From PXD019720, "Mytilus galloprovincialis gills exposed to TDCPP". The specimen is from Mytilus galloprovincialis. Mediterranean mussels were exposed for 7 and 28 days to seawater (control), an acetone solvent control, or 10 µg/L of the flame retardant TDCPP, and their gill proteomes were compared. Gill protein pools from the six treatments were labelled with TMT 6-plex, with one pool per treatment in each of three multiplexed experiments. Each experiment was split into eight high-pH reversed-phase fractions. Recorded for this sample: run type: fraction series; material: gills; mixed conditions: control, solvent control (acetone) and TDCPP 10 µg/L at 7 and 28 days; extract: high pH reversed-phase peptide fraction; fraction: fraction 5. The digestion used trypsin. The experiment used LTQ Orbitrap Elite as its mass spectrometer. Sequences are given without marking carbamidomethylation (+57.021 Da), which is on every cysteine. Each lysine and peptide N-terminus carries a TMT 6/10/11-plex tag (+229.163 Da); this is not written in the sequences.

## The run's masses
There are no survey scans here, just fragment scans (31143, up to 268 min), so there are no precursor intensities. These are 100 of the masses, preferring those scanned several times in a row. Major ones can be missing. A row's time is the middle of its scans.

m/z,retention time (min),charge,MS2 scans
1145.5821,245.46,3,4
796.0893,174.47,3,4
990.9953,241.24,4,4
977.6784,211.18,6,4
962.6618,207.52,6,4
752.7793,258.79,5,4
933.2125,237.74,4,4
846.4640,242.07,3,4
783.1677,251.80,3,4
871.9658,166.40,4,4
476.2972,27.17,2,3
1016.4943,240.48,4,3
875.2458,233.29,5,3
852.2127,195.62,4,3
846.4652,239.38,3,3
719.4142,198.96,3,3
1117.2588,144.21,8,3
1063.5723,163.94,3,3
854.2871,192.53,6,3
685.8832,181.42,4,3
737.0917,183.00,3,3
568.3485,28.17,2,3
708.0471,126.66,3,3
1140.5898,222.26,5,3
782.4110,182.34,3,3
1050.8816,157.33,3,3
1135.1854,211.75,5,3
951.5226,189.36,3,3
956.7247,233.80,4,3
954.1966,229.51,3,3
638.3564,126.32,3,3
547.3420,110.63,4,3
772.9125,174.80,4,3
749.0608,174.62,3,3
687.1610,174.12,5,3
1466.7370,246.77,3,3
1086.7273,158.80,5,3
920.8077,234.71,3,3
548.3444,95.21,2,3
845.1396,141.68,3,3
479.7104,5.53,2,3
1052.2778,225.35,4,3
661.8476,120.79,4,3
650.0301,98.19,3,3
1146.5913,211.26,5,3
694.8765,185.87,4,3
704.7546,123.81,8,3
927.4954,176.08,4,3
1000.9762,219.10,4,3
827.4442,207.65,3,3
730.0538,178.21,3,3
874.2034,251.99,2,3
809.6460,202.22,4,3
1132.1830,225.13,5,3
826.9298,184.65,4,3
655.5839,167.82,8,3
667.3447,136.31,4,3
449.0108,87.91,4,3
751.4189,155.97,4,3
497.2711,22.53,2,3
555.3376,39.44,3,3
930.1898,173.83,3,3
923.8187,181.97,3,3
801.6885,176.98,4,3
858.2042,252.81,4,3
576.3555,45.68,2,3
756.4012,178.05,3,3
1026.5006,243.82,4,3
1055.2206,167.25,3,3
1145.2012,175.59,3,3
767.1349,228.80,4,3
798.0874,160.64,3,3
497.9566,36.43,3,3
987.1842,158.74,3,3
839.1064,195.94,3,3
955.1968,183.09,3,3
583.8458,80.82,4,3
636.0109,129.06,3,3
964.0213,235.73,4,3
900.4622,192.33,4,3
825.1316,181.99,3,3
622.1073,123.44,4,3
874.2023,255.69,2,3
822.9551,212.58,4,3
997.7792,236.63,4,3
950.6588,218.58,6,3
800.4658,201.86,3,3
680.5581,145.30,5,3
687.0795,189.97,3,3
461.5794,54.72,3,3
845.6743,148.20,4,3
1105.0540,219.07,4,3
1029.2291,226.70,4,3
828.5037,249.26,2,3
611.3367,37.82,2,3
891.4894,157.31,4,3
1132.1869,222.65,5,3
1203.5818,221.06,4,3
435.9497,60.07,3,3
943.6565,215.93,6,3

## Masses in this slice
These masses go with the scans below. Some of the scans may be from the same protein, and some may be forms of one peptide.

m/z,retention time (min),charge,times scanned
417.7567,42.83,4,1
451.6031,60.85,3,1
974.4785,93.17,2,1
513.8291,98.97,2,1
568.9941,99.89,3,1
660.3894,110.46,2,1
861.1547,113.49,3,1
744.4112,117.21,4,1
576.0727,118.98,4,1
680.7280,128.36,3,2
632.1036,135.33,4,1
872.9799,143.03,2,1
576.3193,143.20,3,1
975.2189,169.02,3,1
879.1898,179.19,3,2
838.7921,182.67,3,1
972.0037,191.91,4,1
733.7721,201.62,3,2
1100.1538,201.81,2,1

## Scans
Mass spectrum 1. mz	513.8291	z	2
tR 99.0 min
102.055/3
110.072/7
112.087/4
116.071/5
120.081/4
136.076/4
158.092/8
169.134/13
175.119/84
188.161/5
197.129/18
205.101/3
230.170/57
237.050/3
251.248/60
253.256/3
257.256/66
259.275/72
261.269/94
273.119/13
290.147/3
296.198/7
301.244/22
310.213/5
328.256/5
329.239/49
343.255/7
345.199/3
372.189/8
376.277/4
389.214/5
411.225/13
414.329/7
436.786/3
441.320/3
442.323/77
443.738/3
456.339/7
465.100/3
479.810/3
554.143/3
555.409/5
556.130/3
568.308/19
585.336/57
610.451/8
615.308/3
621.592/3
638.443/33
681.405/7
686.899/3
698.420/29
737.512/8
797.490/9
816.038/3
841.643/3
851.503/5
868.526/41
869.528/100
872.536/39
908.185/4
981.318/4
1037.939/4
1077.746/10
Best candidate: VIPVVDR
Estimated confidence: 95%
Close rivals: none close
Assignments: 112.087 is R-NH3 immonium, 158.092 is y1-NH3, 175.119 is y1, 230.170 is tag ion, 273.119 is y2-NH3, 290.147 is y2, 296.198 is int(PVV), 301.244 is a1, 310.213 is int(IPV), 329.239 is b1, 372.189 is y3-NH3, 389.214 is y3, 411.225 is int(PVVD), 414.329 is a2, 442.323 is b2, 568.308 is y5-NH3, 585.336 is y5, 610.451 is a4, 638.443 is b4, 698.420 is y6, 737.512 is b5

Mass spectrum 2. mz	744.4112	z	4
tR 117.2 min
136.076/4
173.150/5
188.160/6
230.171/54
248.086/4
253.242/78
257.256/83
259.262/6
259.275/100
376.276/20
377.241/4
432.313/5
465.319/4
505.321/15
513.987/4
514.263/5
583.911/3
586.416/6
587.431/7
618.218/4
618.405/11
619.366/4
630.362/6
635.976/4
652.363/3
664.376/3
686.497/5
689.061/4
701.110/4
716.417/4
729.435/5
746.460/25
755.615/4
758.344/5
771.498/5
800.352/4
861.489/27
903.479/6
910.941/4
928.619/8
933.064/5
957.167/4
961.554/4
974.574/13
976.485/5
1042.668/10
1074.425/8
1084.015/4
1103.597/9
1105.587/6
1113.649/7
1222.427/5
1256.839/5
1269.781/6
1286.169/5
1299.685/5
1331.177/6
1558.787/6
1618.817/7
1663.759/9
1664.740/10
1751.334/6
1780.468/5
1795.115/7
Best candidate: KVLENLNCGNDERIDQLEK
Estimated confidence: 99%
Close rivals: none close
Assignments: 230.171 is tag ion, 376.276 is y1, 505.321 is y2, 514.263 is int(DERI), 587.431 is b1, 618.405 is y3, 630.362 is y8²⁺, 686.497 is b2, 729.435 is y4-NH3, 746.460 is y4, 861.489 is y5, 928.619 is b4, 974.574 is y6, 1042.668 is b5, 1113.649 is y7-NH3

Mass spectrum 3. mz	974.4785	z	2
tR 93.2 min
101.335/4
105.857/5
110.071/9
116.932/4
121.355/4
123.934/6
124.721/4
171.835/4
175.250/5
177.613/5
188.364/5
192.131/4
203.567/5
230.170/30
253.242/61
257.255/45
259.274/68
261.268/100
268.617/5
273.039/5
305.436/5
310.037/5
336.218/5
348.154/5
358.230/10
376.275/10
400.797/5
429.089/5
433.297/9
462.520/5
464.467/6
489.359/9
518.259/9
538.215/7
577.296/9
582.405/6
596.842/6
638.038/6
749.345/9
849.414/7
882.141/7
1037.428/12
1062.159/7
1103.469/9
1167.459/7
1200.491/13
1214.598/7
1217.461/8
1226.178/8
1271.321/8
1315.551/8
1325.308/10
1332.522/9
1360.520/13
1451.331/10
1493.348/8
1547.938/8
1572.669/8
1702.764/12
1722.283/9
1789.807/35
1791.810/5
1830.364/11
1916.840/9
Best candidate: QCSGSQCYCVLK
Estimated confidence: 90%
Close rivals: none close
Assignments: 230.170 is tag ion, 358.230 is b1, 376.275 is y1, 489.359 is y2, 518.259 is b2, 577.296 is a3, 749.345 is b5, 1037.428 is b7, 1200.491 is b8, 1332.522 is a9, 1360.520 is b9, 1572.669 is b11

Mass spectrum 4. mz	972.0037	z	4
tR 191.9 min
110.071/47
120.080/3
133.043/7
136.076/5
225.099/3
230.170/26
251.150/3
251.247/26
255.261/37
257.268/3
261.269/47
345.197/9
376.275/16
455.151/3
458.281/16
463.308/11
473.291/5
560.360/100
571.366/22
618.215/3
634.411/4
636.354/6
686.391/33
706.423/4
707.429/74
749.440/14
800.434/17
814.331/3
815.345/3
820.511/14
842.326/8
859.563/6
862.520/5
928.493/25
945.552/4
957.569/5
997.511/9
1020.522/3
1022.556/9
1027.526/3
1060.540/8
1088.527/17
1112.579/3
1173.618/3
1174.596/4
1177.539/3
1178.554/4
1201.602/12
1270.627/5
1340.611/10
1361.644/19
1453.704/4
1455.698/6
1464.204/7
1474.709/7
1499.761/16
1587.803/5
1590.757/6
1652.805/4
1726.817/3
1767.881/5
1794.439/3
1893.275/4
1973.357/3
Best candidate: DILDNQCLCILYKDPVYDDDHLFPSK with an M+1 precursor
Estimated confidence: 99%
Close rivals: none close
Assignments: 110.071 is H immonium, 120.080 is F immonium, 133.043 is C(cam) immonium, 136.076 is Y immonium, 230.170 is tag ion, 251.150 is int(HL), 345.197 is b1, 376.275 is y1, 458.281 is b2, 463.308 is y2, 473.291 is int(KD), 560.360 is y3, 571.366 is b3, 634.411 is int(LYK), 636.354 is int(YKD), 686.391 is b4, 707.429 is y4, 749.440 is int(LYKD), 800.434 is b5, 820.511 is y5, 928.493 is b6, 957.569 is y6, 1088.527 is b7, 1173.618 is a8, 1201.602 is b8, 1361.644 is b9, 1455.698 is b20-NH3²⁺, 1464.204 is b20²⁺, 1474.709 is b10, 1587.803 is b11

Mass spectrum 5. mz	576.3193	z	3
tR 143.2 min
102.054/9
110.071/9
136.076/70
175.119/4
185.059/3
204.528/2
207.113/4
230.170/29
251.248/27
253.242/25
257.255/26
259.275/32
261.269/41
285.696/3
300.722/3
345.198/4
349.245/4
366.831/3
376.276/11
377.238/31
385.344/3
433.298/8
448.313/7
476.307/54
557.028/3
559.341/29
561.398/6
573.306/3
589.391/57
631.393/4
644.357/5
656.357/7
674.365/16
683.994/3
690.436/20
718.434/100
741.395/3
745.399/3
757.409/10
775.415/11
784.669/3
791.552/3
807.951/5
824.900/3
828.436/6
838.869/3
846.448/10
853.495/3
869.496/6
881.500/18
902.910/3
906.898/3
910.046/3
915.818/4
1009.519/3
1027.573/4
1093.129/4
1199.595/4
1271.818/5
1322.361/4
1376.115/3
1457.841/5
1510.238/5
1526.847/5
Best candidate: FVIEYATDGS(-h2o)GK
Estimated confidence: 85%
Close rivals: another sequence or form, probability 15%
Assignments: 102.054 is E immonium, 136.076 is Y immonium, 230.170 is tag ion, 349.245 is a1, 376.276 is y1, 377.238 is b1, 433.298 is y2, 448.313 is a2, 476.307 is b2, 559.341 is y4, 561.398 is a3, 589.391 is b3, 656.357 is y5-H2O, 674.365 is y5, 690.436 is a4, 718.434 is b4, 757.409 is y6-H2O, 775.415 is y6, 828.436 is y7-H2O, 846.448 is y7, 881.500 is b5, 1009.519 is y8

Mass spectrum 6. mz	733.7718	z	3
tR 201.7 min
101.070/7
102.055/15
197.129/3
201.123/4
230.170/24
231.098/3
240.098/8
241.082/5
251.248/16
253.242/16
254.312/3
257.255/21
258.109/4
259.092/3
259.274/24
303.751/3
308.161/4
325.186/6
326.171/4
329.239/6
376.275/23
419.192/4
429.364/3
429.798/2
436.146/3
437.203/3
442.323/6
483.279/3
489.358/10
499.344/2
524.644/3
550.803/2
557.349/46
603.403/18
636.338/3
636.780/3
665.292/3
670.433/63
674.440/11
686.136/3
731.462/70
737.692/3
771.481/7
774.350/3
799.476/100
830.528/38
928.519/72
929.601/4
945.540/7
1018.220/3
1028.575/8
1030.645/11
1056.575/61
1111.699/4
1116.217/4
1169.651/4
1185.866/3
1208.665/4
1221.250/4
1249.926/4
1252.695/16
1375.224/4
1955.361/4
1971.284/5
Best candidate: VIDLEEQLTVVGANIK
Estimated confidence: 99%
Close rivals: none close
Assignments: 101.070 is Q immonium, 102.055 is E immonium, 201.123 is int(TV), 230.170 is tag ion, 231.098 is int(EE-CO), 240.098 is int(EQ-H2O), 241.082 is int(EE-H2O), 258.109 is int(EQ), 259.092 is int(EE), 329.239 is b1, 376.275 is y1, 442.323 is b2, 489.358 is y2, 557.349 is b3, 603.403 is y3, 670.433 is b4, 674.440 is y4, 731.462 is y5, 771.481 is a5, 799.476 is b5, 830.528 is y6, 928.519 is b6, 929.601 is y7, 1028.575 is a7, 1030.645 is y8, 1056.575 is b7, 1169.651 is b8, 1252.695 is b9-H2O

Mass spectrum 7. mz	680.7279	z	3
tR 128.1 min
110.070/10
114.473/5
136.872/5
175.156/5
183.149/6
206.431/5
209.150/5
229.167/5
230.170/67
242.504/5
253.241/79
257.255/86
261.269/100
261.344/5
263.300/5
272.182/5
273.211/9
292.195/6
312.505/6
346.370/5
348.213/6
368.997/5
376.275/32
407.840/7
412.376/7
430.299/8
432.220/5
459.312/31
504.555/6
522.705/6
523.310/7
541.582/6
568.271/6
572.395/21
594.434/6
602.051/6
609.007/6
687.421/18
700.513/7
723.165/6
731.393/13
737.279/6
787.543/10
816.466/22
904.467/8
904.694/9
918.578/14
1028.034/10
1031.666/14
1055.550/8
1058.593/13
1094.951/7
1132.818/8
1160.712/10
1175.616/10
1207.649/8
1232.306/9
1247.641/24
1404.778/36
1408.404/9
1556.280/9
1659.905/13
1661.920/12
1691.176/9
Best candidate: KISMLEEDIM(ox)K
Estimated confidence: 90%
Close rivals: none close
Assignments: 230.170 is tag ion, 376.275 is y1, 432.220 is y5-NH3²⁺, 459.312 is y2-CH4SO, 523.310 is y2, 572.395 is y3-CH4SO, 687.421 is y4-CH4SO, 700.513 is b2, 787.543 is b3, 816.466 is y5-CH4SO, 918.578 is b4, 1031.666 is b5, 1058.593 is y7-CH4SO, 1160.712 is b6, 1404.778 is b8

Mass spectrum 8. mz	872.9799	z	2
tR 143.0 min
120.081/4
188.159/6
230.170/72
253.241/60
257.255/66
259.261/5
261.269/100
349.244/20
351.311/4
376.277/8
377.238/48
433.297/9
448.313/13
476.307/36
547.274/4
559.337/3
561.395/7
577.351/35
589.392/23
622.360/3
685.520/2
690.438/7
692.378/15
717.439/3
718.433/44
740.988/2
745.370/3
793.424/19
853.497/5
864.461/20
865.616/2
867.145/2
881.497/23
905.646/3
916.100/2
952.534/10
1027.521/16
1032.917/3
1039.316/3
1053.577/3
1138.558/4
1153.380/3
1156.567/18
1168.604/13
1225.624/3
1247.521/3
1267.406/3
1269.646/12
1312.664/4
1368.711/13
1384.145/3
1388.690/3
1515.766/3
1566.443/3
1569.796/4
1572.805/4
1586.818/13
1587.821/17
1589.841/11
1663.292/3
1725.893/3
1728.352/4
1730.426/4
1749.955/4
Against scan 5, this peptide measures about 18.01 Da heavier. Shared peaks include scan 5's b1, b2, b3, b4, b5, y1 and y2. Moved by the same mass: scan 5's y4 to 577.351, y5 to 692.378, y6 to 793.424, y7 to 864.461, y8 to 1027.521.
Best candidate: FVIEYATDGSGK
Estimated confidence: 99%
Close rivals: none close
Assignments: 120.081 is F immonium, 230.170 is tag ion, 349.244 is a1, 376.277 is y1, 377.238 is b1, 433.297 is y2, 448.313 is a2, 476.307 is b2, 559.337 is y4-H2O, 561.395 is a3, 577.351 is y4, 589.392 is b3, 690.438 is a4, 692.378 is y5, 718.433 is b4, 793.424 is y6, 853.497 is a5, 864.461 is y7, 881.497 is b5, 952.534 is b6, 1027.521 is y8, 1053.577 is b7, 1138.558 is y9-H2O, 1156.567 is y9, 1168.604 is b8, 1225.624 is b9, 1269.646 is y10, 1312.664 is b10, 1368.711 is y11

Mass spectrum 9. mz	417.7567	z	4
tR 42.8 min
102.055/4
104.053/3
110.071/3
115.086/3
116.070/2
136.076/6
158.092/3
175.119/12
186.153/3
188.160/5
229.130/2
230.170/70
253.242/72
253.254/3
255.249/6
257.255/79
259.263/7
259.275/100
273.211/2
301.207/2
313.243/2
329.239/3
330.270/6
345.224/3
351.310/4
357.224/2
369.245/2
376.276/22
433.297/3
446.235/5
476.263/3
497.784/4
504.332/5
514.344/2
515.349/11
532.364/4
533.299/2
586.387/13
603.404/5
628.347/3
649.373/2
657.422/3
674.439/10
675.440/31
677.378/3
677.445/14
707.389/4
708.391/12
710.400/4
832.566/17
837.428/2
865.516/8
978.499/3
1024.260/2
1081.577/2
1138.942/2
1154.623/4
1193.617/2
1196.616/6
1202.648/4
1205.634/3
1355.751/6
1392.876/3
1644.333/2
Best candidate: KYDEAARK
Estimated confidence: 90%
Close rivals: none close
Assignments: 102.055 is E immonium, 136.076 is Y immonium, 230.170 is tag ion, 376.276 is y1, 497.784 is b4²⁺, 515.349 is y2-NH3, 532.364 is y2, 533.299 is b5²⁺, 586.387 is y3-NH3, 603.404 is y3, 657.422 is y4-NH3, 674.439 is y4, 865.516 is b3, 1081.577 is y7

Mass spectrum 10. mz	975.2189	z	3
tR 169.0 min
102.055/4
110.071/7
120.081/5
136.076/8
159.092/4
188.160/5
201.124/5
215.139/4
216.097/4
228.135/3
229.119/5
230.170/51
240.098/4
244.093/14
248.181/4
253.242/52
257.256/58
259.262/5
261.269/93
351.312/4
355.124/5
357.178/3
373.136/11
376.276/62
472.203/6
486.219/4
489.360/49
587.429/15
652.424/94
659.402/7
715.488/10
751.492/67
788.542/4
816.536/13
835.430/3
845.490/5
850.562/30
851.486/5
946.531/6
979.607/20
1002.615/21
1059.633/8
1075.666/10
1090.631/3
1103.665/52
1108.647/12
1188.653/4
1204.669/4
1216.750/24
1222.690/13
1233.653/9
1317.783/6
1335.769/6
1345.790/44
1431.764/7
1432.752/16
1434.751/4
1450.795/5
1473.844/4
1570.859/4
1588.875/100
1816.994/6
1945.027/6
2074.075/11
Best candidate: KQTWTLEQDLNEEVVYIK
Estimated confidence: 99%
Close rivals: none close
Assignments: 102.055 is E immonium, 136.076 is Y immonium, 159.092 is W immonium, 201.124 is int(DL-CO), 215.139 is int(TL), 216.097 is int(QD-CO), 228.135 is int(LN), 229.119 is int(DL), 230.170 is tag ion, 244.093 is int(QD), 355.124 is int(EQD-H2O), 357.178 is int(QDL), 373.136 is int(EQD), 376.276 is y1, 472.203 is int(DLNE), 486.219 is int(LEQD), 489.360 is y2, 587.429 is b1, 652.424 is y3, 715.488 is b2, 751.492 is y4, 788.542 is a3, 816.536 is b3, 850.562 is y5, 851.486 is b10²⁺, 979.607 is y6, 1002.615 is b4, 1075.666 is a5, 1090.631 is y7-H2O, 1103.665 is b5, 1108.647 is y7, 1204.669 is y8-H2O, 1216.750 is b6, 1222.690 is y8, 1335.769 is y9, 1345.790 is b7, 1450.795 is y10, 1473.844 is b8, 1570.859 is b9-H2O, 1588.875 is b9, 2074.075 is b13

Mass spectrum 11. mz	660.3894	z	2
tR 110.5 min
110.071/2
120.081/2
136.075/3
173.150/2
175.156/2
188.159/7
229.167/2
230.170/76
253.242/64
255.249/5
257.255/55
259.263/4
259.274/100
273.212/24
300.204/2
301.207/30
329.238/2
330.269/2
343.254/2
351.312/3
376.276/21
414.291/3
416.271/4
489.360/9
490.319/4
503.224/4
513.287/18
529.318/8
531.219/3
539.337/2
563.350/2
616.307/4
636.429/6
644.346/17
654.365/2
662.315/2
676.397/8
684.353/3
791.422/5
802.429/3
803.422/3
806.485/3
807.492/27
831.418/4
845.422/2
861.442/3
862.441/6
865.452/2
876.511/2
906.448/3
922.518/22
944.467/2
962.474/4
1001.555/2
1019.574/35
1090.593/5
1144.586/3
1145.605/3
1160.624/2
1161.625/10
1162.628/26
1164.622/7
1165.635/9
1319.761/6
Best candidate: APN(deam)GNFLK
Estimated confidence: 99%
Close rivals: none close
Assignments: 120.081 is F immonium, 230.170 is tag ion, 273.212 is a1, 301.207 is b1, 376.276 is y1, 489.360 is y2, 513.287 is b3, 531.219 is int(PN(deam)GNF), 636.429 is y3, 684.353 is b5, 803.422 is a6, 807.492 is y5, 831.418 is b6, 922.518 is y6, 1019.574 is y7

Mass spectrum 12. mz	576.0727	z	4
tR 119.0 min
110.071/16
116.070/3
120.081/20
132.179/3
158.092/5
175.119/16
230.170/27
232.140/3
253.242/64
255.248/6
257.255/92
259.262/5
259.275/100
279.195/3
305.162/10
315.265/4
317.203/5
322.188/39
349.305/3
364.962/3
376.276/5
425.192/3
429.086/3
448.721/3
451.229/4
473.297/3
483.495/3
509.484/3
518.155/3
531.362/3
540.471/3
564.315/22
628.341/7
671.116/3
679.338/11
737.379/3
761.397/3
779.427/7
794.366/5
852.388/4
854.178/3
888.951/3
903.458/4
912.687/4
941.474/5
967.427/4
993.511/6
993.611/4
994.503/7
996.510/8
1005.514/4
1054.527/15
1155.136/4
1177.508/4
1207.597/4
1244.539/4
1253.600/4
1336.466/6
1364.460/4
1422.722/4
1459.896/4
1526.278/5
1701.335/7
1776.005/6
Best candidate: SKFDVDKDDIEFR
Estimated confidence: 99%
Close rivals: none close
Assignments: 120.081 is F immonium, 158.092 is y1-NH3, 175.119 is y1, 230.170 is tag ion, 305.162 is y2-NH3, 317.203 is b1, 322.188 is y2, 451.229 is y3, 564.315 is y4, 679.338 is y5, 794.366 is y6

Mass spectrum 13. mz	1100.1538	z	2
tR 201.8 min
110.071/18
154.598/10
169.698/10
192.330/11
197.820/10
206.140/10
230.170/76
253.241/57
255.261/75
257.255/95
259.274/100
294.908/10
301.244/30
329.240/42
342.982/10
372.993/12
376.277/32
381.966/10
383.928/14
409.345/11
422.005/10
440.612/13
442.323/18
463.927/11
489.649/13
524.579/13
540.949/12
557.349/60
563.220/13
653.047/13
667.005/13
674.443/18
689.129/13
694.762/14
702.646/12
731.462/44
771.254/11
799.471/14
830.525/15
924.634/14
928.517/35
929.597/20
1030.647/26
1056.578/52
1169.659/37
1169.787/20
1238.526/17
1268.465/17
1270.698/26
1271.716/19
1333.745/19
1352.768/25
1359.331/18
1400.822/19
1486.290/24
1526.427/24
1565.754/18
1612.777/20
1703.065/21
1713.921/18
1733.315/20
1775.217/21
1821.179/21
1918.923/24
The same neutral mass as scan 6, in a different charge state and at about the same time. The peaks in common include that scan's b7, b8, y1, y4, y5, y6, y7 and y8.
Best candidate: VIDLEEQLTVVGANIK
Estimated confidence: 99%
Close rivals: none close
Assignments: 230.170 is tag ion, 301.244 is a1, 329.240 is b1, 376.277 is y1, 442.323 is b2, 557.349 is b3, 674.443 is y4, 731.462 is y5, 799.471 is b5, 830.525 is y6, 928.517 is b6, 929.597 is y7, 1030.647 is y8, 1056.578 is b7, 1169.659 is b8, 1270.698 is b9, 1352.768 is b10-NH3, 1400.822 is y11

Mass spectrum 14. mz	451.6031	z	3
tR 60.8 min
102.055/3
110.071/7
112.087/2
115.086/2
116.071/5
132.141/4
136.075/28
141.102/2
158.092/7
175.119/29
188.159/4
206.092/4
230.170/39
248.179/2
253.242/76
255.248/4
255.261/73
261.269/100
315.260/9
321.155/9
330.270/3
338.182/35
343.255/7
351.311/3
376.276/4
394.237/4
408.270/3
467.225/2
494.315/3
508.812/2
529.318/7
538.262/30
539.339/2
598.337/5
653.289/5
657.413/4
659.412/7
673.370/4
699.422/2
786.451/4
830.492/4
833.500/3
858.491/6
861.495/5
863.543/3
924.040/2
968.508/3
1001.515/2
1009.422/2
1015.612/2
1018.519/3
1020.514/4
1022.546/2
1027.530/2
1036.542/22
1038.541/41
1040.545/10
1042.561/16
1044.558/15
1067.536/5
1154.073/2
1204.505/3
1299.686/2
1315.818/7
Best candidate: LKDAEYR
Estimated confidence: 95%
Close rivals: none close
Assignments: 102.055 is E immonium, 112.087 is R-NH3 immonium, 136.075 is Y immonium, 158.092 is y1-NH3, 175.119 is y1, 230.170 is tag ion, 315.260 is a1, 321.155 is y2-NH3, 338.182 is y2, 343.255 is b1, 408.270 is b3²⁺, 467.225 is y3, 538.262 is y4, 653.289 is y5, 673.370 is int(KDAE), 1015.612 is b5

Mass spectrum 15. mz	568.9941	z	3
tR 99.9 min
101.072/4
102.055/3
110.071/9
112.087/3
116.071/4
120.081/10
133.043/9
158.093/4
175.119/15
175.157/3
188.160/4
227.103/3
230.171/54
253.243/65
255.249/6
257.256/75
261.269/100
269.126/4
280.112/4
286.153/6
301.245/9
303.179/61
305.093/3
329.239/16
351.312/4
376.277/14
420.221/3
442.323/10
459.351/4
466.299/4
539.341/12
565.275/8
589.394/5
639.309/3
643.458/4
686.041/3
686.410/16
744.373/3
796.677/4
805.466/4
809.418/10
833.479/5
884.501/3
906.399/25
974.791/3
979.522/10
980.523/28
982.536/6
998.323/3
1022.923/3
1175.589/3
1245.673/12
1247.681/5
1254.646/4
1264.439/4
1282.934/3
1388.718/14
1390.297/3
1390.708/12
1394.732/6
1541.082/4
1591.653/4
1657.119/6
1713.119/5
Best candidate: VLKPEDFDQR
Estimated confidence: 99%
Close rivals: none close
Assignments: 101.072 is Q immonium, 102.055 is E immonium, 112.087 is R-NH3 immonium, 120.081 is F immonium, 158.093 is y1-NH3, 175.119 is y1, 230.171 is tag ion, 286.153 is y2-NH3, 301.245 is a1, 303.179 is y2, 329.239 is b1, 442.323 is b2, 565.275 is y4, 906.399 is y7

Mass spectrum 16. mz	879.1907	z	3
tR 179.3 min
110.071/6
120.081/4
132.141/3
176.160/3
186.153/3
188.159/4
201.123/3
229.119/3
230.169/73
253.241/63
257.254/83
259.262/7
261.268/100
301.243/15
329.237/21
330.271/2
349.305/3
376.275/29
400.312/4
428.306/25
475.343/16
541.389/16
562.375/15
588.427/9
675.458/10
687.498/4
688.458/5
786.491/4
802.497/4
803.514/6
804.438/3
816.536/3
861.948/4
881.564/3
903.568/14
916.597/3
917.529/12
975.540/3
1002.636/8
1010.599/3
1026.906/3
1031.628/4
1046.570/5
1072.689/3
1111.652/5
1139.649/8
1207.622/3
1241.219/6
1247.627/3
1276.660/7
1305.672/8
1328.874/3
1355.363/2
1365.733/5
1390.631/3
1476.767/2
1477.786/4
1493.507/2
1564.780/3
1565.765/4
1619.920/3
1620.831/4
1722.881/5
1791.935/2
Best candidate: VVLFNDETEKVSEVLVK
Estimated confidence: 99%
Close rivals: none close
Assignments: 120.081 is F immonium, 230.169 is tag ion, 301.243 is a1, 329.237 is b1, 376.275 is y1, 400.312 is a2, 428.306 is b2, 475.343 is y2, 541.389 is b3, 588.427 is y3, 687.498 is y4, 688.458 is b4, 786.491 is y10-H2O²⁺, 802.497 is b5, 816.536 is y5, 903.568 is y6, 917.529 is b6, 1002.636 is y7, 1046.570 is b7, 1276.660 is b9

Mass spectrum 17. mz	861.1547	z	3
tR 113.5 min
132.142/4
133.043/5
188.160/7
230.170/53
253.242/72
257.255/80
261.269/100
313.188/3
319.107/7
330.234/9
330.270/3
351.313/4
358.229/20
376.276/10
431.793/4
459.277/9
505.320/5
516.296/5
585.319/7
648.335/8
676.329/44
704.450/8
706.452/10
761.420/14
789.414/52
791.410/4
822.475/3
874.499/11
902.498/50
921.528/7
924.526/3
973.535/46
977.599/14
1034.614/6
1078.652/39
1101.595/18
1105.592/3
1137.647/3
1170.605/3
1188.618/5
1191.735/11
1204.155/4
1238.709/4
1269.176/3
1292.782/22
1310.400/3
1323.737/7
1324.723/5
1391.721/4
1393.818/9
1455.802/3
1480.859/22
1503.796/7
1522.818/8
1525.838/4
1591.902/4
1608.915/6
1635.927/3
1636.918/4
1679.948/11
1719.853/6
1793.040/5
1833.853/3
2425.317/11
Best candidate: QTGCLLAQSTTITDKEK
Estimated confidence: 99%
Close rivals: none close
Assignments: 133.043 is C(cam) immonium, 230.170 is tag ion, 313.188 is int(LAQ), 319.107 is int(TGC), 330.234 is a1, 358.229 is b1, 376.276 is y1, 431.793 is y3²⁺, 459.277 is b2, 505.320 is y2, 516.296 is b3, 648.335 is a4, 676.329 is b4, 761.420 is a5, 789.414 is b5, 874.499 is a6, 902.498 is b6, 973.535 is b7, 977.599 is y4, 1078.652 is y5, 1101.595 is b8, 1170.605 is b9-H2O, 1188.618 is b9, 1191.735 is y6, 1292.782 is y7, 1393.818 is y8, 1480.859 is y9, 1503.796 is b12, 1591.902 is y10-NH3, 1608.915 is y10, 1679.948 is y11, 1793.040 is y12

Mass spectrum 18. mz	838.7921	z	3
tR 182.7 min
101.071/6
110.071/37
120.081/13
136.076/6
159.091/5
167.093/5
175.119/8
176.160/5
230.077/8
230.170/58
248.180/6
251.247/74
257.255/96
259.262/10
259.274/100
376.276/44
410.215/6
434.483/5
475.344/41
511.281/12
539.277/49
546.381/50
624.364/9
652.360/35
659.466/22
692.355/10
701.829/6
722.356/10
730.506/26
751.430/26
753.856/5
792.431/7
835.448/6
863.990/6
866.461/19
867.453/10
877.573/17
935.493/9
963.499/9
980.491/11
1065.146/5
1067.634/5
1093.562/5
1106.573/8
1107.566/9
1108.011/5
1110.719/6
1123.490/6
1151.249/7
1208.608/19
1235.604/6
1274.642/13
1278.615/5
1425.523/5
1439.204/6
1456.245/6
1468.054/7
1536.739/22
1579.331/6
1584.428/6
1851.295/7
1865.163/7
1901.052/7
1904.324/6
Best candidate: N(deam)GHLVDNLDNDSLFALAVK
Estimated confidence: 98%
Close rivals: none close
Assignments: 110.071 is H immonium, 120.081 is F immonium, 230.170 is tag ion, 376.276 is y1, 475.344 is y2, 511.281 is a3, 539.277 is b3, 546.381 is y3, 624.364 is a4, 652.360 is b4, 659.466 is y4, 730.506 is y5, 751.430 is b5, 753.856 is b12-H2O²⁺, 866.461 is b6, 877.573 is y6, 980.491 is b7, 1208.608 is b9

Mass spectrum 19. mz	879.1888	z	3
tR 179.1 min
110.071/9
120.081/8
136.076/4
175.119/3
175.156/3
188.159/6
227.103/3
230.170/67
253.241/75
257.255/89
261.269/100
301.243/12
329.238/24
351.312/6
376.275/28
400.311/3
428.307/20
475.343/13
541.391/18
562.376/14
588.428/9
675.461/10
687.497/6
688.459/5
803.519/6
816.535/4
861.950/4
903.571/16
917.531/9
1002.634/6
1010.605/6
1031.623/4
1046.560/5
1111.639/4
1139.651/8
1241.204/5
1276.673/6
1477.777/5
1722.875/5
Same precursor as scan 16 and at about the same time. Recurring here: scan 16's b9, y1, y2, y3, y4, y5, y6 and y7.
Best candidate: VVLFNDETEKVSEVLVK
Estimated confidence: 99%
Close rivals: none close
Assignments: 120.081 is F immonium, 230.170 is tag ion, 301.243 is a1, 329.238 is b1, 376.275 is y1, 400.311 is a2, 428.307 is b2, 475.343 is y2, 541.391 is b3, 588.428 is y3, 687.497 is y4, 688.459 is b4, 816.535 is y5, 903.571 is y6, 917.531 is b6, 1002.634 is y7, 1276.673 is b9

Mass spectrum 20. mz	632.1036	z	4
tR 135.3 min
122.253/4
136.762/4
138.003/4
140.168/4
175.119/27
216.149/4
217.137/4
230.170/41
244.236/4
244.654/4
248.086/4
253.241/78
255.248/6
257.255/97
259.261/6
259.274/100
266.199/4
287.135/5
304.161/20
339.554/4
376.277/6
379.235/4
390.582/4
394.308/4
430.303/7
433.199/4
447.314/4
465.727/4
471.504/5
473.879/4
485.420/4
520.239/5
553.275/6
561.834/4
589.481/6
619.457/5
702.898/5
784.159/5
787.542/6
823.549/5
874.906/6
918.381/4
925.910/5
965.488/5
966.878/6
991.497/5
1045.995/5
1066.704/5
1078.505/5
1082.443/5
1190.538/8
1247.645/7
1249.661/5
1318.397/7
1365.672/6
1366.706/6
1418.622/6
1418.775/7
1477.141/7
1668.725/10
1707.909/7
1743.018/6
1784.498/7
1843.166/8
Best candidate: KISMLEEDIMKSEER
Estimated confidence: 90%
Close rivals: none close
Assignments: 175.119 is y1, 230.170 is tag ion, 287.135 is y2-NH3, 304.161 is y2, 433.199 is y3, 520.239 is y4, 702.898 is b8²⁺, 787.542 is b3, 991.497 is y6-NH3, 1365.672 is y9

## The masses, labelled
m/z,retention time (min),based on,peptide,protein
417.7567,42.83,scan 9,KYDEAARK,a variant or close relative of Tropomyosin (P91958)
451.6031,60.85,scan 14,LKDAEYR,a variant or close relative of Tropomyosin (P91958)
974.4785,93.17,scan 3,QCSGSQCYCVLK,Thyroglobulin type-1 domain-containing protein (A0A8B6C4T2)
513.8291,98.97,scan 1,VIPVVDR,TIR domain-containing protein (A0A8B6CRQ5)
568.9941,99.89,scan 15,VLKPEDFDQR,5'-3' exoribonuclease (A0A8B6HRC5)
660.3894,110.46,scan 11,APN(deam)GNFLK,Fascin (A0A8B6FU64)
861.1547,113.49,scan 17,QTGCLLAQSTTITDKEK,Fascin (A0A8B6FU64)
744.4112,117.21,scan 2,KVLENLNCGNDERIDQLEK,Tropomyosin (P91958)
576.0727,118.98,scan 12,SKFDVDKDDIEFR,5'-3' exoribonuclease (A0A8B6HRC5)
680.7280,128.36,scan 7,KISMLEEDIM(ox)K,Tropomyosin (P91958)
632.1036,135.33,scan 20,KISMLEEDIMKSEER,Tropomyosin (P91958)
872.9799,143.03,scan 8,FVIEYATDGSGK,Fascin (A0A8B6FU64)
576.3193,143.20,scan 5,FVIEYATDGS(-h2o)GK,Fascin (A0A8B6FU64)
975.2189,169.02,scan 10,KQTWTLEQDLNEEVVYIK,Fascin (A0A8B6FU64)
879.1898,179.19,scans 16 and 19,VVLFNDETEKVSEVLVK,TIR domain-containing protein (A0A8B6CRQ5)
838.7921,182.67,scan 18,N(deam)GHLVDNLDNDSLFALAVK,Fascin (A0A8B6FU64)
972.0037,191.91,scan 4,DILDNQCLCILYKDPVYDDDHLFPSK with an M+1 precursor,5'-3' exoribonuclease (A0A8B6HRC5)
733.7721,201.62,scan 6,VIDLEEQLTVVGANIK,Tropomyosin (P91958)
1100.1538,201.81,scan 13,VIDLEEQLTVVGANIK,Tropomyosin (P91958)

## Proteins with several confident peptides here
- Scans 1, 16 and 19: 2 peptides of TIR domain-containing protein (MGAL_10B091692, A0A8B6CRQ5). These scans cover residues 305-321 and 449-455 of its 678 residues.
- Scans 2, 6, 7, 9, 13, 14 and 20: 6 peptides of Tropomyosin (P91958) or of its close relatives.
- Scans 4, 12 and 15: 3 peptides of 5'-3' exoribonuclease (MGAL_10B029655, A0A8B6HRC5). These scans cover residues 526-538, 750-775 and 786-795 of its 996 residues.
- Scans 5, 8, 10, 11, 17 and 18: 5 peptides of Fascin (MGAL_10B027908, A0A8B6FU64). These scans cover residues 46-63, 93-104, 200-218, 364-380 and 473-480 of its 502 residues.